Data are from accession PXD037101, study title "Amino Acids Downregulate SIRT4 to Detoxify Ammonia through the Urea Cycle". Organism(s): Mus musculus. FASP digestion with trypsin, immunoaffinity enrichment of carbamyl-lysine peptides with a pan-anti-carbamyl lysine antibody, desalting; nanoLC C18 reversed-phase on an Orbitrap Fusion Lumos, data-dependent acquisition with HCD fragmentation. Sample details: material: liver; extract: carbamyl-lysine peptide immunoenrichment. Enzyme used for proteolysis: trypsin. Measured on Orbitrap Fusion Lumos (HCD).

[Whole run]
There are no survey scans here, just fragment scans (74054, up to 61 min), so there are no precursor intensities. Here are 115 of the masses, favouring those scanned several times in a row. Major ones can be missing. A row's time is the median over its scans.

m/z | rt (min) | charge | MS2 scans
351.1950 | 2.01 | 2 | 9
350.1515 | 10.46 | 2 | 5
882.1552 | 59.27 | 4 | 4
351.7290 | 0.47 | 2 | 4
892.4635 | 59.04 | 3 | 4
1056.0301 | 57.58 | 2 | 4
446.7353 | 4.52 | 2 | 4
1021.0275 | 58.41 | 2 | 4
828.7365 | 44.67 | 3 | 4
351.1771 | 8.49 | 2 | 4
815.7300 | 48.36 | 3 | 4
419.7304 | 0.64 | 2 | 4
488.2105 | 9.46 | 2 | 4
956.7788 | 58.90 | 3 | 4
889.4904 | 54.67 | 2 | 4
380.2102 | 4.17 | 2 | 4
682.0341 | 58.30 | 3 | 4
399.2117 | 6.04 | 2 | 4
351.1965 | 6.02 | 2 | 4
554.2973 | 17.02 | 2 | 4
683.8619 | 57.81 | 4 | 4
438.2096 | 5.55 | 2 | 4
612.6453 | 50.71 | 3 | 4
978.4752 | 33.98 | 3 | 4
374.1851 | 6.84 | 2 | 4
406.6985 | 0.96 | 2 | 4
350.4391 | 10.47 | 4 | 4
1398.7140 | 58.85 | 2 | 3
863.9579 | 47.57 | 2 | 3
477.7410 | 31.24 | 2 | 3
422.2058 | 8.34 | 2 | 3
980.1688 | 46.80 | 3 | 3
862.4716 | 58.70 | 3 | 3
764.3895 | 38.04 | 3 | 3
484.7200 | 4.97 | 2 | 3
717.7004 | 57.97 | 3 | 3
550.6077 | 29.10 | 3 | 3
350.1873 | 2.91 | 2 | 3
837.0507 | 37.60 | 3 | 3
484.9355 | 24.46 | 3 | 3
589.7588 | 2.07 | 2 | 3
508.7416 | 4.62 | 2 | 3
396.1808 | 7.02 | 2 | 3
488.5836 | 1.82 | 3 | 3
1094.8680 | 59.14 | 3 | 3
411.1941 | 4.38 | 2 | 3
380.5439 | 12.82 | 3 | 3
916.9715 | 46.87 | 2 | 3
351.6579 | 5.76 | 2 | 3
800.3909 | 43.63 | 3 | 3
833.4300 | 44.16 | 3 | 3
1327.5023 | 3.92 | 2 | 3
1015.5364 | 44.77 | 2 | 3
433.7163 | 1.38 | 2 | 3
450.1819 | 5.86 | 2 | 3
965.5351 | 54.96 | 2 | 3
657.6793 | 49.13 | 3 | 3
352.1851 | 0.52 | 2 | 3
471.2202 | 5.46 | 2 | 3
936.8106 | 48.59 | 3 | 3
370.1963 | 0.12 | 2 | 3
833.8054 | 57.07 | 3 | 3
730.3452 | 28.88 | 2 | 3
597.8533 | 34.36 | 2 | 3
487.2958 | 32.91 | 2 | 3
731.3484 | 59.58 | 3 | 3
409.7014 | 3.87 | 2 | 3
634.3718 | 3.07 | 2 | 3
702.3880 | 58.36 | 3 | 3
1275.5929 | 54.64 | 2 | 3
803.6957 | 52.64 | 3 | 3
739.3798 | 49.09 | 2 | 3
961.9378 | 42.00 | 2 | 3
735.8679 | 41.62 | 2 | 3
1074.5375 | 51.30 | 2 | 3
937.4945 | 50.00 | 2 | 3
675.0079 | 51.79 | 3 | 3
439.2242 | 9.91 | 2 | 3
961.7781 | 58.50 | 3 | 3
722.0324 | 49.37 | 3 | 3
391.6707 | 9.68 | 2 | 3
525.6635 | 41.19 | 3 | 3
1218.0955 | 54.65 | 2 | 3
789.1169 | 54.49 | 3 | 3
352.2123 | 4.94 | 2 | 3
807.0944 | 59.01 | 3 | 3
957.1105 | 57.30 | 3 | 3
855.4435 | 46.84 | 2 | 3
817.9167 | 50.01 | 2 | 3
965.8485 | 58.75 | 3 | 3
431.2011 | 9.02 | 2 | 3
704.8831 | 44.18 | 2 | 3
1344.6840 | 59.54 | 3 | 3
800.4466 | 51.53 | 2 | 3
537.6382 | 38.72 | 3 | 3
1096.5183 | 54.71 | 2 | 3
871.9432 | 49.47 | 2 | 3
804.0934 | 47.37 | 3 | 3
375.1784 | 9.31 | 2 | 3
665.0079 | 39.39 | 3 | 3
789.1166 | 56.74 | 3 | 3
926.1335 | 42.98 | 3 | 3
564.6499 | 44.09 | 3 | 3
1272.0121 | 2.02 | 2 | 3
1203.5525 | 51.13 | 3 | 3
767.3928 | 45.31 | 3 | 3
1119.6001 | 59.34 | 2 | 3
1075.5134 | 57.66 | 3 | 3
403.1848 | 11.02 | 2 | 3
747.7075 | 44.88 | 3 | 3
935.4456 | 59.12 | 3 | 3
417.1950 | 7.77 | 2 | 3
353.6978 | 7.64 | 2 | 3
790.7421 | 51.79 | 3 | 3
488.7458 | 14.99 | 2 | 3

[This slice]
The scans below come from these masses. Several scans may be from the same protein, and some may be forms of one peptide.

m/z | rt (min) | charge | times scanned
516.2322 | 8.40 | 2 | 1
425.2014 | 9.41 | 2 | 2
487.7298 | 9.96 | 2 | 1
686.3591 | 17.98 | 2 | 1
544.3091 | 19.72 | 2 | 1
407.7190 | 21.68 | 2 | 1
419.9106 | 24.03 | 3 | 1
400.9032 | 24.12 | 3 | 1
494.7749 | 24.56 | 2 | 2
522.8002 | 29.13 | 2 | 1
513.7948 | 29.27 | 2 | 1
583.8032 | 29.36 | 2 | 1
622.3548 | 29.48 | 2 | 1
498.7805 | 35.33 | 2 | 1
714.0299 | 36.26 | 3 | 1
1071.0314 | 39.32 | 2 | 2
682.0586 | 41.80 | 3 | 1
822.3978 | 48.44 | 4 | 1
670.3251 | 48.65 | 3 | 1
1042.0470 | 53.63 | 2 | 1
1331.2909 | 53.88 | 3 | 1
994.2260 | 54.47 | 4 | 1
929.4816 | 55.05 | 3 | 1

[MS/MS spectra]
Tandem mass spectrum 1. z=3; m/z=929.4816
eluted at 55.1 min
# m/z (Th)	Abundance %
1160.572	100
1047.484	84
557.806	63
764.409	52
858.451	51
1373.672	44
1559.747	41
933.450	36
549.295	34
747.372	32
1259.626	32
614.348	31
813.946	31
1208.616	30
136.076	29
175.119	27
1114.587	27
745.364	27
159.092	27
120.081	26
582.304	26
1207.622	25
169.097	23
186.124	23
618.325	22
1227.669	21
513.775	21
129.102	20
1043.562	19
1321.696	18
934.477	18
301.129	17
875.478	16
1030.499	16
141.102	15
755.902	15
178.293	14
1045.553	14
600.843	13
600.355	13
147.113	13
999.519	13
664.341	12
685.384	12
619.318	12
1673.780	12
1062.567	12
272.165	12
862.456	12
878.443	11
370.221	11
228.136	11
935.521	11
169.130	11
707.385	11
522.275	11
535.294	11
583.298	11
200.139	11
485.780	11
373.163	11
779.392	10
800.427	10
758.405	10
Hits:
  NVRPDYLK(cam)AIWNVINWENVTER	fairly confident, 90%
Peak assignments: 136.08 [Imm-Y]; 159.09 [Imm-W]; 175.12 [y_1]; 186.12 [a_2]; 200.14 [int. IN-CO]; 228.14 [int. IN]; 301.13 [int. WN]; 370.22 [b_3]; 513.78 [b_8-NH3^2]; 522.28 [b_8^2]; 549.30 [b_9-NH3^2]; 557.81 [b_9^2]; 582.30 [b_5]; 614.35 [b_10^2]; 618.33 [y_5]; 707.39 [b_11^2]; 745.36 [b_6]; 747.37 [y_6]; 755.90 [b_12-NH3^2]; 764.41 [b_12^2]; 813.95 [b_13^2]; 858.45 [b_7]; 933.45 [y_7]; 1043.56 [b_8]; 1047.48 [y_8]; 1114.59 [b_9]; 1160.57 [y_9]; 1227.67 [b_10]; 1259.63 [y_10]; 1373.67 [y_11]; 1559.75 [y_12]

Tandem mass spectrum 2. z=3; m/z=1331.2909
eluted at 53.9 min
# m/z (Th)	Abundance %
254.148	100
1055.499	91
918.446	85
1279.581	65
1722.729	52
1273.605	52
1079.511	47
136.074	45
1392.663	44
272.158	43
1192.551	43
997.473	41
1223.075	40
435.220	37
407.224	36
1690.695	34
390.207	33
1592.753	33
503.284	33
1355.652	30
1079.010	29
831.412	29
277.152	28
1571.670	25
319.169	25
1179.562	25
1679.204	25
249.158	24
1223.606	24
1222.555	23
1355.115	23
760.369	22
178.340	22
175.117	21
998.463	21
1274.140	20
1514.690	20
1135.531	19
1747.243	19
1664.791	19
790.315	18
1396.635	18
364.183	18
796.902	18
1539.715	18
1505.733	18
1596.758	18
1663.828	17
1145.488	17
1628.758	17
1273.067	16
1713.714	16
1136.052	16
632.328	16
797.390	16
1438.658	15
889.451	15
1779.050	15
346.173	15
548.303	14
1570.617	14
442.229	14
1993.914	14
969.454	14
Hits:
  ASLYLSTNN(deam)GNM(ox)YTSSLYGC(cam)LASLLSHHSAQELAGSR as its M+1 isotope	tentative, 55%
  ASLYLSTN(deam)NGNM(ox)YTSSLYGC(cam)LASLLSHHSAQELAGSR as its M+1 isotope	doubtful, 15%
  ASLYLSTNNGN(deam)M(ox)YTSSLYGC(cam)LASLLSHHSAQELAGSR as its M+1 isotope	doubtful, 10%
  ASLYLSTNNGNM(ox)YTSSLYGC(cam)LASLLSHHSAQELAGSR as its M+2 isotope	doubtful, 5%
Either deamidation, or the instrument picked a heavier isotope.
Peak assignments for the leading candidate: 136.07 [Imm-Y]; 175.12 [y_1]; 254.15 [b_3-H2O]; 272.16 [b_3]; 319.17 [y_3]; 346.17 [int. SLY-H2O]; 364.18 [int. SLY]; 390.21 [y_4]; 407.22 [a_4]; 435.22 [b_4]; 503.28 [y_5]; 548.30 [b_5]; 632.33 [y_6]; 796.90 [y_15^2]; 831.41 [y_8]; 918.45 [y_9]; 997.47 [y_19^2]; 1055.50 [y_10]; 1079.01 [y_20^2]; 1079.51 [y_20^2 iso1]; 1192.55 [y_11]; 1279.58 [y_12]; 1392.66 [y_13]; 1663.83 [y_16]

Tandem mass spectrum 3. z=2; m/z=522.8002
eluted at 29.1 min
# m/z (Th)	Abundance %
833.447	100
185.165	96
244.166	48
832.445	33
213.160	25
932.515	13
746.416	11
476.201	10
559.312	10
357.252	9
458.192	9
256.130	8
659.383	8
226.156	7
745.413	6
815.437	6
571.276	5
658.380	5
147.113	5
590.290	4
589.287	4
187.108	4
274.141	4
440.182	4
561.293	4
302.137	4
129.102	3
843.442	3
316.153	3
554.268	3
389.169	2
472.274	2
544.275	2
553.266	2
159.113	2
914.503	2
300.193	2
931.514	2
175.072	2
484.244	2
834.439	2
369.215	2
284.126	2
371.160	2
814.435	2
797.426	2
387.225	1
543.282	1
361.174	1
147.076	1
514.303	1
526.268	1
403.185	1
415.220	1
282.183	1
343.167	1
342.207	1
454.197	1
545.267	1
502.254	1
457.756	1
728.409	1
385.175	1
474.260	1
Hits:
  LVSSVSDLPK	confident, 99%
Peak assignments: 129.10 [y_1-H2O]; 147.08 [int. SS-CO]; 147.11 [y_1]; 159.11 [int. VS-CO]; 175.07 [int. SS]; 185.17 [a_2]; 187.11 [int. VS]; 213.16 [b_2]; 226.16 [y_2-H2O]; 244.17 [y_2]; 256.13 [int. VSS-H2O]; 274.14 [int. VSS]; 282.18 [b_3-H2O]; 284.13 [int. VSD-H2O]; 300.19 [b_3]; 302.14 [int. VSD]; 316.15 [int. SDL]; 357.25 [y_3]; 361.17 [int. SSVS]; 369.22 [b_4-H2O]; 387.23 [b_4]; 389.17 [int. SVSD]; 415.22 [int. VSDL]; 472.27 [y_4]; 559.31 [y_5]; 658.38 [y_6]; 745.41 [y_7]; 814.44 [y_8-H2O]; 832.45 [y_8]; 931.51 [y_9]

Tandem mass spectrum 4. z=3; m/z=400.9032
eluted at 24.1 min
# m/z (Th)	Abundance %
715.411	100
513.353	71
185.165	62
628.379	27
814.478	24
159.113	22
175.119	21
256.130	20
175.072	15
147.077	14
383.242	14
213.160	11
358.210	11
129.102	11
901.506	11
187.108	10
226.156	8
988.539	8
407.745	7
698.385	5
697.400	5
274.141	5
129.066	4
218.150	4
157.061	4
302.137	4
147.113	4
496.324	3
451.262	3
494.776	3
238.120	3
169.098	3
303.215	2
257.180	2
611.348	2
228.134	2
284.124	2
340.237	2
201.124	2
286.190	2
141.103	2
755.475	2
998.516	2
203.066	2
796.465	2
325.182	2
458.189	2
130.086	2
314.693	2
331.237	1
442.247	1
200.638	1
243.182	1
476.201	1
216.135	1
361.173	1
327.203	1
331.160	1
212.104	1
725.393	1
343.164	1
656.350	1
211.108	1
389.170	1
Against scan 3, the neutral mass is about 156.10 Da heavier. Shared peaks include scan 3's b_2. Shifted by that mass: that scan's y_1 to 303.22 (y_2 here), y_3 to 513.35 (y_4 here), y_4 to 628.38 (y_5 here), y_5 to 715.41 (y_6 here), y_6 to 814.48 (y_7 here).
Hits:
  LVSSVSDLPKR	confident, 99%
Peak assignments: 147.08 [int. SS-CO]; 157.06 [int. SS-H2O]; 159.11 [int. VS-CO]; 169.10 [int. VS-H2O]; 175.07 [int. SS]; 175.12 [y_1]; 185.17 [a_2]; 187.11 [int. VS]; 200.64 [y_3^2]; 203.07 [int. SD]; 213.16 [b_2]; 226.16 [int. PK]; 256.13 [int. VSS-H2O]; 257.18 [y_4^2]; 274.14 [int. VSS]; 284.12 [int. VSD-H2O]; 286.19 [y_2-NH3]; 302.14 [int. VSD]; 303.22 [y_2]; 314.69 [y_5^2]; 358.21 [y_6^2]; 361.17 [int. SSVS]; 383.24 [y_3-NH3]; 389.17 [int. SVSD]; 407.75 [y_7^2]; 442.25 [y_8-H2O^2]; 451.26 [y_8^2]; 494.78 [y_9^2]; 496.32 [y_4-NH3]; 513.35 [y_4]; 611.35 [y_5-NH3]; 628.38 [y_5]; 697.40 [y_6-H2O]; 698.39 [y_6-NH3]; 715.41 [y_6]; 796.47 [y_7-H2O]; 814.48 [y_7]; 901.51 [y_8]; 988.54 [y_9]

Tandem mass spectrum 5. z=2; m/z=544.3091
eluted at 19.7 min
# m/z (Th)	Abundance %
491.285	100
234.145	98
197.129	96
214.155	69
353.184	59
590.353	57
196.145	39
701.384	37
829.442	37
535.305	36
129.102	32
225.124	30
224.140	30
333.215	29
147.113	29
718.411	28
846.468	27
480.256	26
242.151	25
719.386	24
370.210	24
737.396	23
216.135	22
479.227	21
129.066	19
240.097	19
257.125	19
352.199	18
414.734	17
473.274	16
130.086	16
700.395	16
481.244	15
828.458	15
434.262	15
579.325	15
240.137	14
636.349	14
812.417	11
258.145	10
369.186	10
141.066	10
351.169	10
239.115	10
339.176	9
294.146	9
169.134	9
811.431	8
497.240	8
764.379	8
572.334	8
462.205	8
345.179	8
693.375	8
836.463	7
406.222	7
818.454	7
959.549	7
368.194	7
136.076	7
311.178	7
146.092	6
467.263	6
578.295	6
Hits:
  QLQQVGTVSK	confident, 99%
Peak assignments: 129.10 [y_1-H2O]; 130.09 [y_1-NH3]; 147.11 [y_1]; 214.16 [a_2]; 216.14 [y_2-H2O]; 224.14 [b_2-H2O]; 225.12 [b_2-NH3]; 234.15 [y_2]; 240.14 [int. VGT-H2O]; 242.15 [b_2]; 257.13 [int. QQ]; 258.15 [int. VGT]; 333.22 [y_3]; 345.18 [int. GTVS]; 352.20 [b_3-H2O]; 353.18 [b_3-NH3]; 370.21 [b_3]; 414.73 [y_8-H2O^2]; 434.26 [y_4]; 473.27 [y_5-H2O]; 480.26 [b_4-H2O]; 481.24 [b_4-NH3]; 491.29 [y_5]; 535.31 [p-H2O^2]; 579.33 [b_5-H2O]; 590.35 [y_6]; 636.35 [b_6-H2O]; 700.40 [y_7-H2O]; 701.38 [y_7-NH3]; 718.41 [y_7]; 737.40 [b_7-H2O]; 828.46 [y_8-H2O]; 829.44 [y_8-NH3]; 836.46 [b_8-H2O]; 846.47 [y_8]; 959.55 [y_9]

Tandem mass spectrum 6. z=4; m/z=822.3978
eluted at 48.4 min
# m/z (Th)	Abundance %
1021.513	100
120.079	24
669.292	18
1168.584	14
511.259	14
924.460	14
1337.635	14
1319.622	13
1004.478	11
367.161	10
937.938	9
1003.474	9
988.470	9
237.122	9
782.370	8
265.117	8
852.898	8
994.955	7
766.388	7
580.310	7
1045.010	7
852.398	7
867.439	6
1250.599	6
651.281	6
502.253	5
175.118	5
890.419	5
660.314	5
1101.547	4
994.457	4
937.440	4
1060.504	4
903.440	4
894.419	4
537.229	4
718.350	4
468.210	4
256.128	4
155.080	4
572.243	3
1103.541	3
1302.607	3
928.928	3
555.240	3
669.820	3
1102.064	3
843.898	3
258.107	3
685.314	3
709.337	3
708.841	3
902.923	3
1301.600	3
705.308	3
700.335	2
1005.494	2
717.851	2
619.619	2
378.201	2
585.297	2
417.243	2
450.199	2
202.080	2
Hits:
  EQFYHK(cam)VNFSPPGDTSNLFPGTWYLER	leaning, 80%
Peak assignments: 120.08 [Imm-F]; 175.12 [y_1]; 256.13 [int. PGT]; 258.11 [b_2]; 367.16 [int. PPGD]; 417.24 [y_3]; 468.21 [int. PPGDT]; 502.25 [y_8-H2O^2]; 511.26 [y_8^2]; 555.24 [int. PPGDTS]; 580.31 [y_4]; 660.31 [b_10-H2O^2]; 705.31 [b_5]; 708.84 [b_11-H2O^2]; 709.34 [b_11-NH3^2]; 717.85 [b_11^2]; 718.35 [b_11^2 iso1]; 766.39 [y_5]; 852.40 [b_14^2]; 852.90 [b_14^2 iso1]; 867.44 [y_6]; 890.42 [b_6]; 894.42 [b_15-NH3^2]; 902.92 [b_15^2]; 924.46 [y_7]; 937.44 [b_16-H2O^2]; 937.94 [b_16-NH3^2]; 994.46 [b_17-H2O^2]; 994.96 [b_17-NH3^2]; 1003.47 [b_17^2]; 1004.48 [y_8-NH3]; 1021.51 [y_8]; 1103.54 [b_8]; 1168.58 [y_9]; 1250.60 [b_9]; 1319.62 [b_10-H2O]; 1337.64 [b_10]

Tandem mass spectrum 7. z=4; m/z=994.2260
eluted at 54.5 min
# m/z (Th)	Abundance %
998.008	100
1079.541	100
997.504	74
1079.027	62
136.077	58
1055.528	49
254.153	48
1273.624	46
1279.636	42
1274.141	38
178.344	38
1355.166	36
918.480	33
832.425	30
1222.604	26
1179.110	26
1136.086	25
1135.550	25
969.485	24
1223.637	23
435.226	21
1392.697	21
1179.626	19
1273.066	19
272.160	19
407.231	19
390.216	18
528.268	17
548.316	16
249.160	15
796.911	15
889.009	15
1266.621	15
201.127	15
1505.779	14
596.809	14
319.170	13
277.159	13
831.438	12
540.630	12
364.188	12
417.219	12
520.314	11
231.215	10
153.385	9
Hits:
  ASLYLSTNNGNMYTSSLYGC(cam)LASLLSHHSAQELAGSR	confident, 99%
Peak assignments: 136.08 [Imm-Y]; 201.13 [int. SL]; 254.15 [b_3-H2O]; 272.16 [b_3]; 319.17 [y_3]; 364.19 [int. SLY]; 390.22 [y_4]; 407.23 [a_4]; 417.22 [b_4-H2O]; 435.23 [b_4]; 520.31 [a_5]; 528.27 [y_10^2]; 548.32 [b_5]; 596.81 [y_11^2]; 796.91 [y_15^2]; 831.44 [y_8]; 832.43 [y_16^2]; 918.48 [y_9]; 997.50 [y_19^2]; 998.01 [y_19^2 iso1]; 1055.53 [y_10]; 1079.03 [y_20^2]; 1135.55 [b_11]; 1179.11 [y_22^2]; 1222.60 [y_23^2]; 1279.64 [y_12]; 1392.70 [y_13]; 1505.78 [y_14]

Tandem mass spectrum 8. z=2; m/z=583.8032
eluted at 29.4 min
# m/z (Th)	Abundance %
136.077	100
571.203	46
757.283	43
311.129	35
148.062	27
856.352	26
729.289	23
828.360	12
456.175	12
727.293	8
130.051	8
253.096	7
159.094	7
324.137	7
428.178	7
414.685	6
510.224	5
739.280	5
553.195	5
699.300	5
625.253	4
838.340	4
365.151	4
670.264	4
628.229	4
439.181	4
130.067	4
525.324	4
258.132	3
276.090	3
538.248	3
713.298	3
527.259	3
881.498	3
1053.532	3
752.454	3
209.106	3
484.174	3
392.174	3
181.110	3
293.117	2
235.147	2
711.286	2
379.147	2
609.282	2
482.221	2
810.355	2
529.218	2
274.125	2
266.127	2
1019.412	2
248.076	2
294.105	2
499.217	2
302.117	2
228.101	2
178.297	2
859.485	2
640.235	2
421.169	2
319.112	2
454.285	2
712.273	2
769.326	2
Hits: unidentified

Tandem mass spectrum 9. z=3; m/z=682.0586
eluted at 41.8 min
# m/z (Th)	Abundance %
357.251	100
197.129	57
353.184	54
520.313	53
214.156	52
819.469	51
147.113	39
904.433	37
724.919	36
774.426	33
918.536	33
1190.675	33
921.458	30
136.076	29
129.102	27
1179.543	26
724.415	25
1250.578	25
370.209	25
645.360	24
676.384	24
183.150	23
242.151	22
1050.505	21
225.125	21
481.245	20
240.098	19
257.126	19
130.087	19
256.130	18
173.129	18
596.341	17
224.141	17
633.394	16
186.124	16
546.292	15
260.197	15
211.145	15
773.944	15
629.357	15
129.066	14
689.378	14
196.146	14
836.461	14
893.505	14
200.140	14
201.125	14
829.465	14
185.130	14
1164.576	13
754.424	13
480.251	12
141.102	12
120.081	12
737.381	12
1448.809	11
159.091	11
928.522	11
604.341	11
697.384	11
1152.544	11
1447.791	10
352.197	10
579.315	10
Against scan 5, this peptide measures about 956.55 Da heavier. Shared peaks include scan 5's b_2, b_3 and y_1. Moved by the same mass: that scan's y_2 to 1190.68 (y_9 here).
Hits:
  QLQQVGTVSK(cam)VWIYPIK	leaning, 75%
Peak assignments: 129.10 [y_1-H2O]; 130.09 [y_1-NH3]; 136.08 [Imm-Y]; 147.11 [y_1]; 159.09 [Imm-W]; 173.13 [int. TV-CO]; 183.15 [int. PI-CO]; 201.13 [int. TV]; 211.15 [int. PI]; 214.16 [a_2]; 224.14 [b_2-H2O]; 225.13 [b_2-NH3]; 242.15 [b_2]; 257.13 [int. QQ]; 260.20 [y_2]; 352.20 [b_3-H2O]; 353.18 [b_3-NH3]; 357.25 [y_3]; 370.21 [b_3]; 480.25 [b_4-H2O]; 481.25 [b_4-NH3]; 520.31 [y_4]; 579.32 [b_5-H2O]; 604.34 [b_11-H2O^2]; 633.39 [y_5]; 676.38 [p-NH3^3]; 697.38 [b_12-H2O^2]; 724.42 [y_12^2]; 724.92 [y_12^2 iso1]; 737.38 [b_7-H2O]; 754.42 [b_13-NH3^2]; 773.94 [y_13^2]; 819.47 [y_6]; 829.47 [y_14-NH3^2]; 836.46 [b_8-H2O]; 893.51 [y_15-NH3^2]; 918.54 [y_7]; 1190.68 [y_9]

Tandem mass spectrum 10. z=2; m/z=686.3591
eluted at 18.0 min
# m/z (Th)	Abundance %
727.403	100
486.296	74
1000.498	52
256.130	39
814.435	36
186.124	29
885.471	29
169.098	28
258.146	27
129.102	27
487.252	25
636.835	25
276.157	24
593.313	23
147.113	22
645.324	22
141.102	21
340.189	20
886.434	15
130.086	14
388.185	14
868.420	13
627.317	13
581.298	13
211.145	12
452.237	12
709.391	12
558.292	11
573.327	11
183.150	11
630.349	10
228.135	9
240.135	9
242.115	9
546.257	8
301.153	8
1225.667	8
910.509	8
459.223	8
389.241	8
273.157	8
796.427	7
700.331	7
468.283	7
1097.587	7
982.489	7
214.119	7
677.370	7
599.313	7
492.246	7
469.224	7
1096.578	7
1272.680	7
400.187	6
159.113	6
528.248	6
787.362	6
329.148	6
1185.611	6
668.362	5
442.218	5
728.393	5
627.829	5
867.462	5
Hits:
  VSK(cam)DASPGSPLEK	fairly confident, 90%
Peak assignments: 129.10 [y_1-H2O]; 130.09 [y_1-NH3]; 147.11 [y_1]; 159.11 [a_2]; 169.10 [b_2-H2O]; 183.15 [int. PL-CO]; 211.15 [int. PL]; 242.12 [int. SPG]; 256.13 [int. ASP]; 258.15 [y_2-H2O]; 273.16 [int. SK(cam)]; 276.16 [y_2]; 301.15 [int. K(cam)D]; 329.15 [int. SPGS]; 340.19 [int. PLE]; 388.19 [int. SK(cam)D]; 389.24 [y_3]; 459.22 [int. SK(cam)DA]; 468.28 [y_4-H2O]; 486.30 [y_4]; 487.25 [b_4]; 492.25 [b_10^2]; 558.29 [b_5]; 573.33 [y_5]; 581.30 [int. PGSPLE]; 593.31 [y_11^2]; 627.32 [b_6-H2O]; 627.83 [y_12-H2O^2]; 630.35 [y_6]; 636.84 [y_12^2]; 645.32 [b_6]; 709.39 [y_7-H2O]; 727.40 [y_7]; 796.43 [y_8-H2O]; 814.44 [y_8]; 867.46 [y_9-H2O]; 868.42 [b_9-H2O]; 885.47 [y_9]; 886.43 [b_9]; 982.49 [y_10-H2O]; 1000.50 [y_10]; 1096.58 [b_11]; 1097.59 [b_11 iso1]; 1185.61 [y_11]

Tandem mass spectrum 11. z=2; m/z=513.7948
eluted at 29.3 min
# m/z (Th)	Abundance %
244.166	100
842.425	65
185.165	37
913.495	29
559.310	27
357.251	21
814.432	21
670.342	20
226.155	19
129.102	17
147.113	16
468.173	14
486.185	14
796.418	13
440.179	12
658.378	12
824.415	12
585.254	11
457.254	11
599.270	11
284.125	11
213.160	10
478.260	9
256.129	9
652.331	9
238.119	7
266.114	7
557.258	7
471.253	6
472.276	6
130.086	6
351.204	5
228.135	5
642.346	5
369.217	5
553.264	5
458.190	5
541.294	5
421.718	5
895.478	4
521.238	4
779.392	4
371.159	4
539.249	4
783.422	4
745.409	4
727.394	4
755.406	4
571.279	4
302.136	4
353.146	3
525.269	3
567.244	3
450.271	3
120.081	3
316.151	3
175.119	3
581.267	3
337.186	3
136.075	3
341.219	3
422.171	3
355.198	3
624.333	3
Relative to scan 3, this peptide measures about 18.01 Da lighter. Recurring here: scan 3's b_2, y_1, y_2, y_3, y_4, y_5, y_6 and y_7. Moved by the same mass: scan 3's b_4 to 369.22, y_8 to 814.43, y_9 to 913.50.
Hits:
  LVS(-h2o)SVSDLPK	leaning, 75%
  LVSS(-h2o)VSDLPK	doubtful, 15%
The peaks do not settle the modification site.
Peak assignments for the leading candidate: 129.10 [y_1-H2O]; 130.09 [y_1-NH3]; 147.11 [y_1]; 185.17 [a_2]; 213.16 [b_2]; 226.16 [y_2-H2O]; 238.12 [int. VS(-h2o)S-H2O]; 244.17 [y_2]; 256.13 [int. VS(-h2o)S]; 284.13 [int. VSD-H2O]; 302.14 [int. VSD]; 316.15 [int. SDL]; 341.22 [a_4]; 351.20 [b_4-H2O]; 355.20 [int. VS(-h2o)SV]; 357.25 [y_3]; 369.22 [b_4]; 450.27 [b_5-H2O]; 457.25 [y_9^2]; 472.28 [y_4]; 541.29 [y_5-H2O]; 559.31 [y_5]; 642.35 [a_7]; 652.33 [b_7-H2O]; 658.38 [y_6]; 670.34 [b_7]; 727.39 [y_7-H2O]; 745.41 [y_7]; 783.42 [b_8]; 796.42 [y_8-H2O]; 814.43 [y_8]; 913.50 [y_9]

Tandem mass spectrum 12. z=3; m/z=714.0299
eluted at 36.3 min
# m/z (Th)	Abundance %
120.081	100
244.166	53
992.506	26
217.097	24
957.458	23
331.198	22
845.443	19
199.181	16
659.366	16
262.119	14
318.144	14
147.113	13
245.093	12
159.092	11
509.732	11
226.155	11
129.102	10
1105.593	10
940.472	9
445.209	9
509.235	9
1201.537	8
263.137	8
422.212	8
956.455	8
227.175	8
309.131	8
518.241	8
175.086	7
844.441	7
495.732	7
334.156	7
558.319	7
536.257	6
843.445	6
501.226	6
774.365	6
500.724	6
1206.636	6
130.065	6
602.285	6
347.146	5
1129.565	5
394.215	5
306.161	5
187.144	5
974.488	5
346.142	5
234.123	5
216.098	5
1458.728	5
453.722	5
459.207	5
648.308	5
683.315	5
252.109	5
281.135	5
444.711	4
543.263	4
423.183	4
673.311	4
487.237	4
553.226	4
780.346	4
Hits:
  FNGGGHINHTIFWTNLSPK	confident, 99%
Peak assignments: 120.08 [Imm-F]; 129.10 [y_1-H2O]; 147.11 [y_1]; 159.09 [Imm-W]; 216.10 [int. TN]; 234.12 [a_2]; 244.17 [y_2]; 245.09 [b_2-NH3]; 252.11 [int. NH]; 262.12 [b_2]; 331.20 [y_3]; 422.21 [int. GHIN]; 459.21 [b_9-NH3^2]; 509.24 [b_10-H2O^2]; 509.73 [b_10-NH3^2]; 518.24 [b_10^2]; 553.23 [b_6-NH3]; 558.32 [y_5]; 648.31 [b_12^2]; 659.37 [y_6]; 683.32 [b_7]; 780.35 [b_8-NH3]; 845.44 [y_7]; 974.49 [y_8-H2O]; 992.51 [y_8]; 1105.59 [y_9]; 1206.64 [y_10]

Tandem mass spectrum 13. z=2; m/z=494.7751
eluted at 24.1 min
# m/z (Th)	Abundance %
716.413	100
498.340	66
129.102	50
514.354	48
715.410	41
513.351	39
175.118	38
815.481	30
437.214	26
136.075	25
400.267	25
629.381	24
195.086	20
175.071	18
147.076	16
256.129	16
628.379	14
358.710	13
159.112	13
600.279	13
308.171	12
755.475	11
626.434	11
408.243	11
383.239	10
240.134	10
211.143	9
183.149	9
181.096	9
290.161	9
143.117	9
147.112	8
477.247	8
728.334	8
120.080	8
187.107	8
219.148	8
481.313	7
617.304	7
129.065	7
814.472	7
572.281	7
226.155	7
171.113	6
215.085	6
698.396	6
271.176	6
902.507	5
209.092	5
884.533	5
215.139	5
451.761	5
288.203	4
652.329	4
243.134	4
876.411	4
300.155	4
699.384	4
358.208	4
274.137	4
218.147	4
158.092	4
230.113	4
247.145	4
Compared with scan 4, this peptide measures about 212.15 Da lighter. The peaks in common include scan 4's y_1, y_4, y_5, y_6, y_6^2 and y_7.
Hits:
  SSVSDLPKR	confident, 99%
Peak assignments: 147.08 [a_2]; 158.09 [y_1-NH3]; 175.07 [b_2]; 175.12 [y_1]; 256.13 [b_3-H2O]; 274.14 [b_3]; 358.21 [y_6^2]; 383.24 [y_3-NH3]; 400.27 [y_3]; 513.35 [y_4]; 628.38 [y_5]; 715.41 [y_6]; 814.47 [y_7]

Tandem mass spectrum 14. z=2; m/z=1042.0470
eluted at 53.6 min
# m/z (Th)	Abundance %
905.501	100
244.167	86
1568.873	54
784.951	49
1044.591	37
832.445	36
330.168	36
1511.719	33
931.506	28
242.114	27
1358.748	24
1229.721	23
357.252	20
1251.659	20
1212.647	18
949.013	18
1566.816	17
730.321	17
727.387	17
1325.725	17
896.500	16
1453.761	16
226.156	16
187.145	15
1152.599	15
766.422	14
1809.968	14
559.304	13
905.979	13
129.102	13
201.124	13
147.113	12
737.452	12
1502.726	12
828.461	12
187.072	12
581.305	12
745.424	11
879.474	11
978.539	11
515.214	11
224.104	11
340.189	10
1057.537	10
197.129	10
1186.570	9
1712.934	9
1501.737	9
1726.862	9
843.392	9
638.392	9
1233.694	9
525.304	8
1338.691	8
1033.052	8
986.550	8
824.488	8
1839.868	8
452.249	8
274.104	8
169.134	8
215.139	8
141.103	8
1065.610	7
Relative to scan 3, the neutral mass is about 1038.49 Da heavier. Recurring here: scan 3's y_1, y_2, y_3, y_5, y_8 and y_9. Shifted by that mass: that scan's b_2 to 1251.66 (b_12 here), b_3 to 1338.69 (b_13 here).
Hits:
  DASPGSPLEK(cam)LVSSVSDLPK	fairly confident, 90%
Peak assignments: 129.10 [y_1-H2O]; 147.11 [y_1]; 187.07 [b_2]; 224.10 [int. SPG-H2O]; 226.16 [y_2-H2O]; 242.11 [int. SPG]; 244.17 [y_2]; 274.10 [b_3]; 340.19 [int. PLE]; 357.25 [y_3]; 452.25 [int. PGSPL]; 515.21 [b_6]; 525.30 [int. PLEK(cam)]; 559.30 [y_5]; 638.39 [int. PLEK(cam)L]; 727.39 [y_7-H2O]; 737.45 [int. PLEK(cam)LV]; 784.95 [y_14^2]; 828.46 [y_15^2]; 832.45 [y_8]; 896.50 [y_17-H2O^2]; 905.50 [y_17^2]; 931.51 [y_9]; 949.01 [y_18^2]; 1033.05 [p-H2O^2]; 1044.59 [y_10]; 1152.60 [b_11]; 1229.72 [y_11]; 1251.66 [b_12]; 1338.69 [b_13]; 1358.75 [y_12]; 1568.87 [y_14]; 1712.93 [y_16]; 1726.86 [b_17]; 1809.97 [y_17]

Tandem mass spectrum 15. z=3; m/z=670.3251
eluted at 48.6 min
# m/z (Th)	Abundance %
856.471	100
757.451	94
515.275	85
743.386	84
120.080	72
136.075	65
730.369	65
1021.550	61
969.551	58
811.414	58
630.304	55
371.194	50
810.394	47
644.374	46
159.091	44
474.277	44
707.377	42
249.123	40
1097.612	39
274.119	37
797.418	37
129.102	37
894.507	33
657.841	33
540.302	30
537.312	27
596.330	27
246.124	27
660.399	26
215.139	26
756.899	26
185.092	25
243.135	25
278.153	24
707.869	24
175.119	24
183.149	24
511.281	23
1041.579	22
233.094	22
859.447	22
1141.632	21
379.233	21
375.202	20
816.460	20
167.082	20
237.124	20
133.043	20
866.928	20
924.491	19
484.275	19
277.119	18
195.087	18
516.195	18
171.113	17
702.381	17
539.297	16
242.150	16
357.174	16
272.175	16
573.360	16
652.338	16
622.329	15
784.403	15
Hits:
  EFLC(cam)SEAMFHLGIPTTR	confident, 99%
Peak assignments: 120.08 [Imm-F]; 133.04 [Imm-C(cam)]; 175.12 [y_1]; 249.12 [a_2]; 277.12 [b_2]; 379.23 [y_7^2]; 622.33 [y_11^2]; 644.37 [y_6]; 730.37 [y_13^2]; 757.45 [y_7]; 810.39 [y_14^2]; 866.93 [y_15^2]; 894.51 [y_8]; 1041.58 [y_9]

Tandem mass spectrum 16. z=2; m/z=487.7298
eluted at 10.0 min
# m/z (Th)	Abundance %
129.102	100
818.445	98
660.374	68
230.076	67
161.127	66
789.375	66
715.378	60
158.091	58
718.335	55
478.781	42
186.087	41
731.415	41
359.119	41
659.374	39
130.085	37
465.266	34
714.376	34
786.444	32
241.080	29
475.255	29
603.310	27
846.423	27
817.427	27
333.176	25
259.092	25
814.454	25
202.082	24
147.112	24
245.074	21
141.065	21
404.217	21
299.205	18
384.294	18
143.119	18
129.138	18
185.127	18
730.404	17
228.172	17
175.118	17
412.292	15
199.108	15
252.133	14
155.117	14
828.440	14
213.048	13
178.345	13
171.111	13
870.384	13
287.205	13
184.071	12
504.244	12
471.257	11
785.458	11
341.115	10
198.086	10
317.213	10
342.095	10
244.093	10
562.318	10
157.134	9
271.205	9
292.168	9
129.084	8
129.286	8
Hits:
  NAADGAAAGEK	confident, 99%
Peak assignments: 129.10 [y_1-H2O]; 130.09 [y_1-NH3]; 147.11 [y_1]; 158.09 [a_2]; 186.09 [b_2]; 244.09 [int. ADG]; 333.18 [y_3]; 404.22 [y_4]; 475.26 [y_5]; 603.31 [y_7]; 718.34 [y_8]; 789.38 [y_9]

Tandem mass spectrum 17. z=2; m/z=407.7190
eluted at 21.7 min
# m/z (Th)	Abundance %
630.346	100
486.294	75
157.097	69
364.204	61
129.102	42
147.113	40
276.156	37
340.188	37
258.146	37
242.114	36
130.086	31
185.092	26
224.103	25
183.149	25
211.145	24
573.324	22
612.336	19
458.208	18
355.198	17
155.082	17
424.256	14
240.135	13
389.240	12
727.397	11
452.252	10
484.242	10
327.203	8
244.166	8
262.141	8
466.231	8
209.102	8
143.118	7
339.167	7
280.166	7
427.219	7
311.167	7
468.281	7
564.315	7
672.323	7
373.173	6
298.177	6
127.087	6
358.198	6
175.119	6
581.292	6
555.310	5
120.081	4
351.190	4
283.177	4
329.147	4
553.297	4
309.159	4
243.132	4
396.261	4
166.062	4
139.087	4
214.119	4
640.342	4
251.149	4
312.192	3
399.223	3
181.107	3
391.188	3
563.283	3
Compared with scan 10, this peptide measures about 557.28 Da lighter. Recurring here: that scan's y_1, y_2, y_3, y_4, y_5, y_6 and y_7. Shifted by that mass: scan 10's b_9 to 329.15 (b_4 here).
Hits:
  SPGSPLEK	confident, 99%
Peak assignments: 127.09 [int. PG-CO]; 129.10 [y_1-H2O]; 130.09 [y_1-NH3]; 147.11 [y_1]; 155.08 [int. PG]; 157.10 [a_2]; 183.15 [int. PL-CO]; 185.09 [b_2]; 211.15 [int. PL]; 214.12 [a_3]; 224.10 [b_3-H2O]; 242.11 [b_3]; 258.15 [y_2-H2O]; 276.16 [y_2]; 280.17 [int. SPL-H2O]; 298.18 [int. SPL]; 329.15 [b_4]; 339.17 [int. PGSP]; 340.19 [int. PLE]; 355.20 [y_7-H2O^2]; 364.20 [y_7^2]; 389.24 [y_3]; 427.22 [int. SPLE]; 452.25 [int. PGSPL]; 468.28 [y_4-H2O]; 486.29 [y_4]; 555.31 [y_5-H2O]; 573.32 [y_5]; 581.29 [int. PGSPLE]; 612.34 [y_6-H2O]; 630.35 [y_6]; 727.40 [y_7]

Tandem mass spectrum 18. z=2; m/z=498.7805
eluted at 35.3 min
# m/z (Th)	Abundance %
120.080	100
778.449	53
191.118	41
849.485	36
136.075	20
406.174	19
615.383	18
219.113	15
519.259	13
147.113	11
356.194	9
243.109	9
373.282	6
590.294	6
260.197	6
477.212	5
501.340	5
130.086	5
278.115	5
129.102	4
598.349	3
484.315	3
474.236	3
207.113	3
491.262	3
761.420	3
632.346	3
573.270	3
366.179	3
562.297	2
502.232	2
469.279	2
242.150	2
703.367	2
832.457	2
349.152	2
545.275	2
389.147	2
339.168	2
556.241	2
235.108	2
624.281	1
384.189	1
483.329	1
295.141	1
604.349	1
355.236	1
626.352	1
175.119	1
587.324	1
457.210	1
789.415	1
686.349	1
Hits:
  FAYNQLIK	confident, 99%
Peak assignments: 120.08 [Imm-F]; 129.10 [y_1-H2O]; 130.09 [y_1-NH3]; 136.08 [Imm-Y]; 147.11 [y_1]; 191.12 [a_2]; 207.11 [int. AY-CO]; 219.11 [b_2]; 235.11 [int. AY]; 242.15 [int. QL]; 243.11 [int. NQ]; 260.20 [y_2]; 278.12 [int. YN]; 349.15 [int. AYN]; 355.24 [int. QLI]; 356.19 [int. NQL]; 373.28 [y_3]; 406.17 [int. YNQ]; 469.28 [int. NQLI]; 477.21 [int. AYNQ]; 483.33 [y_4-H2O]; 484.32 [y_4-NH3]; 501.34 [y_4]; 519.26 [int. YNQL]; 615.38 [y_5]; 624.28 [b_5]; 761.42 [y_6-NH3]; 778.45 [y_6]; 832.46 [y_7-NH3]; 849.49 [y_7]

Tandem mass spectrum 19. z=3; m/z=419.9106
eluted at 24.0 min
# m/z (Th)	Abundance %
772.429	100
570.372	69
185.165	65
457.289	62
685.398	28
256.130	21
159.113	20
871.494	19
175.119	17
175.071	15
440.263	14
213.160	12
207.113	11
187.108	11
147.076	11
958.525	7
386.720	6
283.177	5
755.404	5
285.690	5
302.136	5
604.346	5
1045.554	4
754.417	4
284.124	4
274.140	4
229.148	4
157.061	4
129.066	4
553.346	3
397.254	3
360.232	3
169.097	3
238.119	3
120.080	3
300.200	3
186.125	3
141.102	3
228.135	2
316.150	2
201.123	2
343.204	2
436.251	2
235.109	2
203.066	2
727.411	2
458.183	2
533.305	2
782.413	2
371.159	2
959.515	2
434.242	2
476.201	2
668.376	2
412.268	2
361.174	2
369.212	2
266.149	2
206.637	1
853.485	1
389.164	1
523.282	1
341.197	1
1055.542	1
Relative to scan 4, this peptide measures about 57.02 Da heavier. The peaks in common include that scan's b_2 and y_1. Shifted by that mass, divided by the ion's charge: that scan's y_2 to 360.23, y_3^2 to 229.15, y_4 to 570.37, y_4^2 to 285.69, y_5 to 685.40.
Hits:
  LVSSVSDLPK(cam)R	fairly confident, 90%
Peak assignments: 147.08 [int. SS-CO]; 157.06 [int. SS-H2O]; 159.11 [int. VS-CO]; 169.10 [int. VS-H2O]; 175.07 [int. SS]; 175.12 [y_1]; 185.17 [a_2]; 187.11 [int. VS]; 203.07 [int. SD]; 213.16 [b_2]; 229.15 [y_3^2]; 256.13 [int. VSS-H2O]; 274.14 [int. VSS]; 283.18 [int. PK(cam)]; 284.12 [int. VSD-H2O]; 285.69 [y_4^2]; 302.14 [int. VSD]; 316.15 [int. SDL]; 343.20 [y_5^2]; 360.23 [y_2]; 361.17 [int. SSVS]; 369.21 [b_4-H2O]; 386.72 [y_6^2]; 389.16 [int. SVSD]; 436.25 [y_7^2]; 440.26 [y_3-NH3]; 457.29 [y_3]; 523.28 [y_9^2]; 533.31 [b_10-H2O^2]; 553.35 [y_4-NH3]; 570.37 [y_4]; 668.38 [y_5-NH3]; 685.40 [y_5]; 754.42 [y_6-H2O]; 755.40 [y_6-NH3]; 772.43 [y_6]; 853.49 [y_7-H2O]; 871.49 [y_7]; 958.53 [y_8]; 1045.55 [y_9]

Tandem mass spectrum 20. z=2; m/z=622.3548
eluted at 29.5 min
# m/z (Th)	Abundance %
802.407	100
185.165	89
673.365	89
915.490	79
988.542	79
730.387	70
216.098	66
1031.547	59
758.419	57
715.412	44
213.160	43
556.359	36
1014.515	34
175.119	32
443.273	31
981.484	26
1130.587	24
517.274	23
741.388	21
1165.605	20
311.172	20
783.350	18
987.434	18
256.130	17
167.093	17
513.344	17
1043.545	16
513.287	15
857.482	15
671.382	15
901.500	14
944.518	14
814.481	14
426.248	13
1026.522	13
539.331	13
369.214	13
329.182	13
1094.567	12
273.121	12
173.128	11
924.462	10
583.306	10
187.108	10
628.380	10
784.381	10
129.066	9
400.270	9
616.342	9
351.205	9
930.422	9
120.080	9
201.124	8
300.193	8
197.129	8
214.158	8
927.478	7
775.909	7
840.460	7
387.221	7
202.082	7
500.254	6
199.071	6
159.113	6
Relative to scan 19, this peptide measures about 14.01 Da lighter. The peaks in common include that scan's b_2 and y_1. Shifted by that mass: scan 19's y_3 to 443.27, y_4 to 556.36, y_5 to 671.38, y_6 to 758.42, y_7 to 857.48.
Hits:
  LVSSVSDLPK(carb)R	fairly confident, 90%
Peak assignments: 175.12 [y_1]; 185.17 [a_2]; 213.16 [b_2]; 300.19 [b_3]; 369.21 [b_4-H2O]; 387.22 [b_4]; 426.25 [y_3-NH3]; 443.27 [y_3]; 539.33 [y_4-NH3]; 556.36 [y_4]; 671.38 [y_5]; 741.39 [y_6-NH3]; 758.42 [y_6]; 840.46 [y_7-NH3]; 857.48 [y_7]; 927.48 [y_8-NH3]; 944.52 [y_8]; 1014.52 [y_9-NH3]; 1031.55 [y_9]

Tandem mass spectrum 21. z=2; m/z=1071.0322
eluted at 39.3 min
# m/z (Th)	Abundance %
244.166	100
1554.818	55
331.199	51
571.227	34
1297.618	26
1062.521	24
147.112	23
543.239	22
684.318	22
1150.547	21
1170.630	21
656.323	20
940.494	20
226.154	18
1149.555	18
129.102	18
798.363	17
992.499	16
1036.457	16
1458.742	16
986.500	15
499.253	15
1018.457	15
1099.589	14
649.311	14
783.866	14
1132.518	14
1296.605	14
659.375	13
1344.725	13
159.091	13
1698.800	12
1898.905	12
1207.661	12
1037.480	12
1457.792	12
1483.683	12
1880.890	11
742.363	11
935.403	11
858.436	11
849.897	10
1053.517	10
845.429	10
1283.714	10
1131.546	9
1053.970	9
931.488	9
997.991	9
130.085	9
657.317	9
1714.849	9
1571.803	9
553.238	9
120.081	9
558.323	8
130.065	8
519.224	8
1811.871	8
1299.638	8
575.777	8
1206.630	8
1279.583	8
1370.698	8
Compared with scan 12, the neutral mass is about 0.98 Da heavier. The peaks in common include that scan's y_1, y_2, y_3, y_5, y_6 and y_10.
Hits:
  FN(deam)GGGHINHTIFWTNLSPK	leaning, 65%
  FNGGGHIN(deam)HTIFWTNLSPK	doubtful, 30%
The peaks do not settle the modification site.
Peak assignments for the leading candidate: 120.08 [Imm-F]; 129.10 [y_1-H2O]; 130.09 [y_1-NH3]; 147.11 [y_1]; 159.09 [Imm-W]; 226.15 [y_2-H2O]; 244.17 [y_2]; 331.20 [y_3]; 558.32 [y_5]; 571.23 [b_6]; 659.38 [y_6]; 684.32 [b_7]; 783.87 [b_14-NH3^2]; 798.36 [b_8]; 931.49 [y_17-NH3^2]; 935.40 [b_9]; 997.99 [b_18^2]; 1018.46 [b_10-H2O]; 1036.46 [b_10]; 1062.52 [p-NH3^2]; 1131.55 [b_11-H2O]; 1132.52 [b_11-NH3]; 1149.56 [b_11]; 1206.63 [y_10]; 1279.58 [b_12-NH3]; 1296.61 [b_12]; 1880.89 [b_17-NH3]

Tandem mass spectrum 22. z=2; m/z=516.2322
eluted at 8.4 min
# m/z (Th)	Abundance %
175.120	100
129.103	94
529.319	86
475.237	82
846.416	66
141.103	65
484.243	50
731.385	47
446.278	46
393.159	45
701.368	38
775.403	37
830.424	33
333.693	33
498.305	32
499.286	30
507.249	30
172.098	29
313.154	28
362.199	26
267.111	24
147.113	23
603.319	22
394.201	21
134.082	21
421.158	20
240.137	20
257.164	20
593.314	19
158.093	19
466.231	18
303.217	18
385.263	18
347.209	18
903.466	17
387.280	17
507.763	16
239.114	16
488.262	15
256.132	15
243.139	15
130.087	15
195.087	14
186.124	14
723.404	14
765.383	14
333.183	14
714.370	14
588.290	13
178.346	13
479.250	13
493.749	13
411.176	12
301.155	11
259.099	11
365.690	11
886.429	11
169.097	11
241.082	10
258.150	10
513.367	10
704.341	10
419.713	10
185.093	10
Hits:
  EDGHM(ox)VTAR	fairly confident, 90%
Peak assignments: 158.09 [y_1-NH3]; 175.12 [y_1]; 333.69 [y_6-CH4SO^2]; 347.21 [y_3]; 362.20 [y_7-CH4SO^2]; 365.69 [y_6^2]; 394.20 [y_7^2]; 421.16 [b_4-H2O]; 446.28 [y_4]; 593.31 [y_5]

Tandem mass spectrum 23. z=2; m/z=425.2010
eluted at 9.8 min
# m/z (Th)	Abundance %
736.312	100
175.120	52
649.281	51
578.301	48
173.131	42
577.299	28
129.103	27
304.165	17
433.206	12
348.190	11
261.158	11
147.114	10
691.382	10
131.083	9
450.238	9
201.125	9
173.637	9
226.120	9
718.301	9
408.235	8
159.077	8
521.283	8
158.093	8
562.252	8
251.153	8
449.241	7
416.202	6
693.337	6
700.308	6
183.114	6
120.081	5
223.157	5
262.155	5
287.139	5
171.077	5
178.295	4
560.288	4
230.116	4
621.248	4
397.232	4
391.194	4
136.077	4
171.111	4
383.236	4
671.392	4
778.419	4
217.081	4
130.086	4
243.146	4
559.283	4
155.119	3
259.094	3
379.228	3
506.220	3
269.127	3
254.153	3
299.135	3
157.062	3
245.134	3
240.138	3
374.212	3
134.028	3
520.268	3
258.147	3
Hits:
  ISSEEER	confident, 99%
Peak assignments: 158.09 [y_1-NH3]; 173.13 [a_2]; 175.12 [y_1]; 183.11 [b_2-H2O]; 201.13 [b_2]; 217.08 [int. SE]; 259.09 [int. EE]; 287.14 [y_2-NH3]; 304.17 [y_2]; 416.20 [p-H2O^2]; 433.21 [y_3]; 562.25 [y_4]; 649.28 [y_5]; 718.30 [y_6-H2O]; 736.31 [y_6]

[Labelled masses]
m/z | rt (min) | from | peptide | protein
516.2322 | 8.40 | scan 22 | EDGHM(ox)VTAR | Mtarc2
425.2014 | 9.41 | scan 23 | ISSEEER | Chchd3
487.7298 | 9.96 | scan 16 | NAADGAAAGEK | Slc3a2
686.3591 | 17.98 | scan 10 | VSK(cam)DASPGSPLEK | Hmgcs2
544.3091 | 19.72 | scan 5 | QLQQVGTVSK | Mtarc2
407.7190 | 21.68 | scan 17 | SPGSPLEK | Hmgcs2
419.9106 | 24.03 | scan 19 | LVSSVSDLPK(cam)R | Hmgcs2
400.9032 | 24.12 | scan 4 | LVSSVSDLPKR | Hmgcs2
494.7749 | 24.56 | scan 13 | SSVSDLPKR | Hmgcs2
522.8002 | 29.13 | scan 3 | LVSSVSDLPK | Hmgcs2
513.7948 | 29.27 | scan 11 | LVS(-h2o)SVSDLPK (site uncertain) | Hmgcs2
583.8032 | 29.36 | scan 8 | no label | -
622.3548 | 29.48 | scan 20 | LVSSVSDLPK(carb)R | Hmgcs2
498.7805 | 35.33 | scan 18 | FAYNQLIK | Col6a2
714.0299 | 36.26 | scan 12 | FNGGGHINHTIFWTNLSPK | Sod2
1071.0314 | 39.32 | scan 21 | FN(deam)GGGHINHTIFWTNLSPK (site uncertain) | Sod2
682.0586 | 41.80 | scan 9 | QLQQVGTVSK(cam)VWIYPIK (uncertain) | Mtarc2, if the peptide is right
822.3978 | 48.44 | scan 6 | EQFYHK(cam)VNFSPPGDTSNLFPGTWYLER (uncertain) | Hmgcs2, if the peptide is right
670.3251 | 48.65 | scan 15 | EFLC(cam)SEAMFHLGIPTTR | Selenoo
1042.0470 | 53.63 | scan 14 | DASPGSPLEK(cam)LVSSVSDLPK | Hmgcs2
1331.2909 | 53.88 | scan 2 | ASLYLSTNN(deam)GNM(ox)YTSSLYGC(cam)LASLLSHHSAQELAGSR as its M+1 isotope (uncertain) | Hmgcs2
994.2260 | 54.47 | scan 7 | ASLYLSTNNGNMYTSSLYGC(cam)LASLLSHHSAQELAGSR | Hmgcs2
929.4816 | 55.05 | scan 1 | NVRPDYLK(cam)AIWNVINWENVTER | Sod2

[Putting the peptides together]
- Scans 1, 12 and 21: 2 peptides of Superoxide dismutase [Mn], mitochondrial (Sod2, P09671). These scans cover residues 90-108 and 195-216 of its 222 residues.
- Scans 2, 3, 4, 7, 10, 11, 13, 14, 17, 19 and 20: 7 peptides of Hydroxymethylglutaryl-CoA synthase, mitochondrial (Hmgcs2, P54869). These scans cover residues 370-406 and 425-448 of its 508 residues. Scan 6 may belong here too.
- Scans 5 and 22: 2 peptides of Mitochondrial amidoxime reducing component 2 (Mtarc2, Q922Q1). These scans cover residues 50-59 and 98-106 of its 338 residues. Scan 9 may belong here too.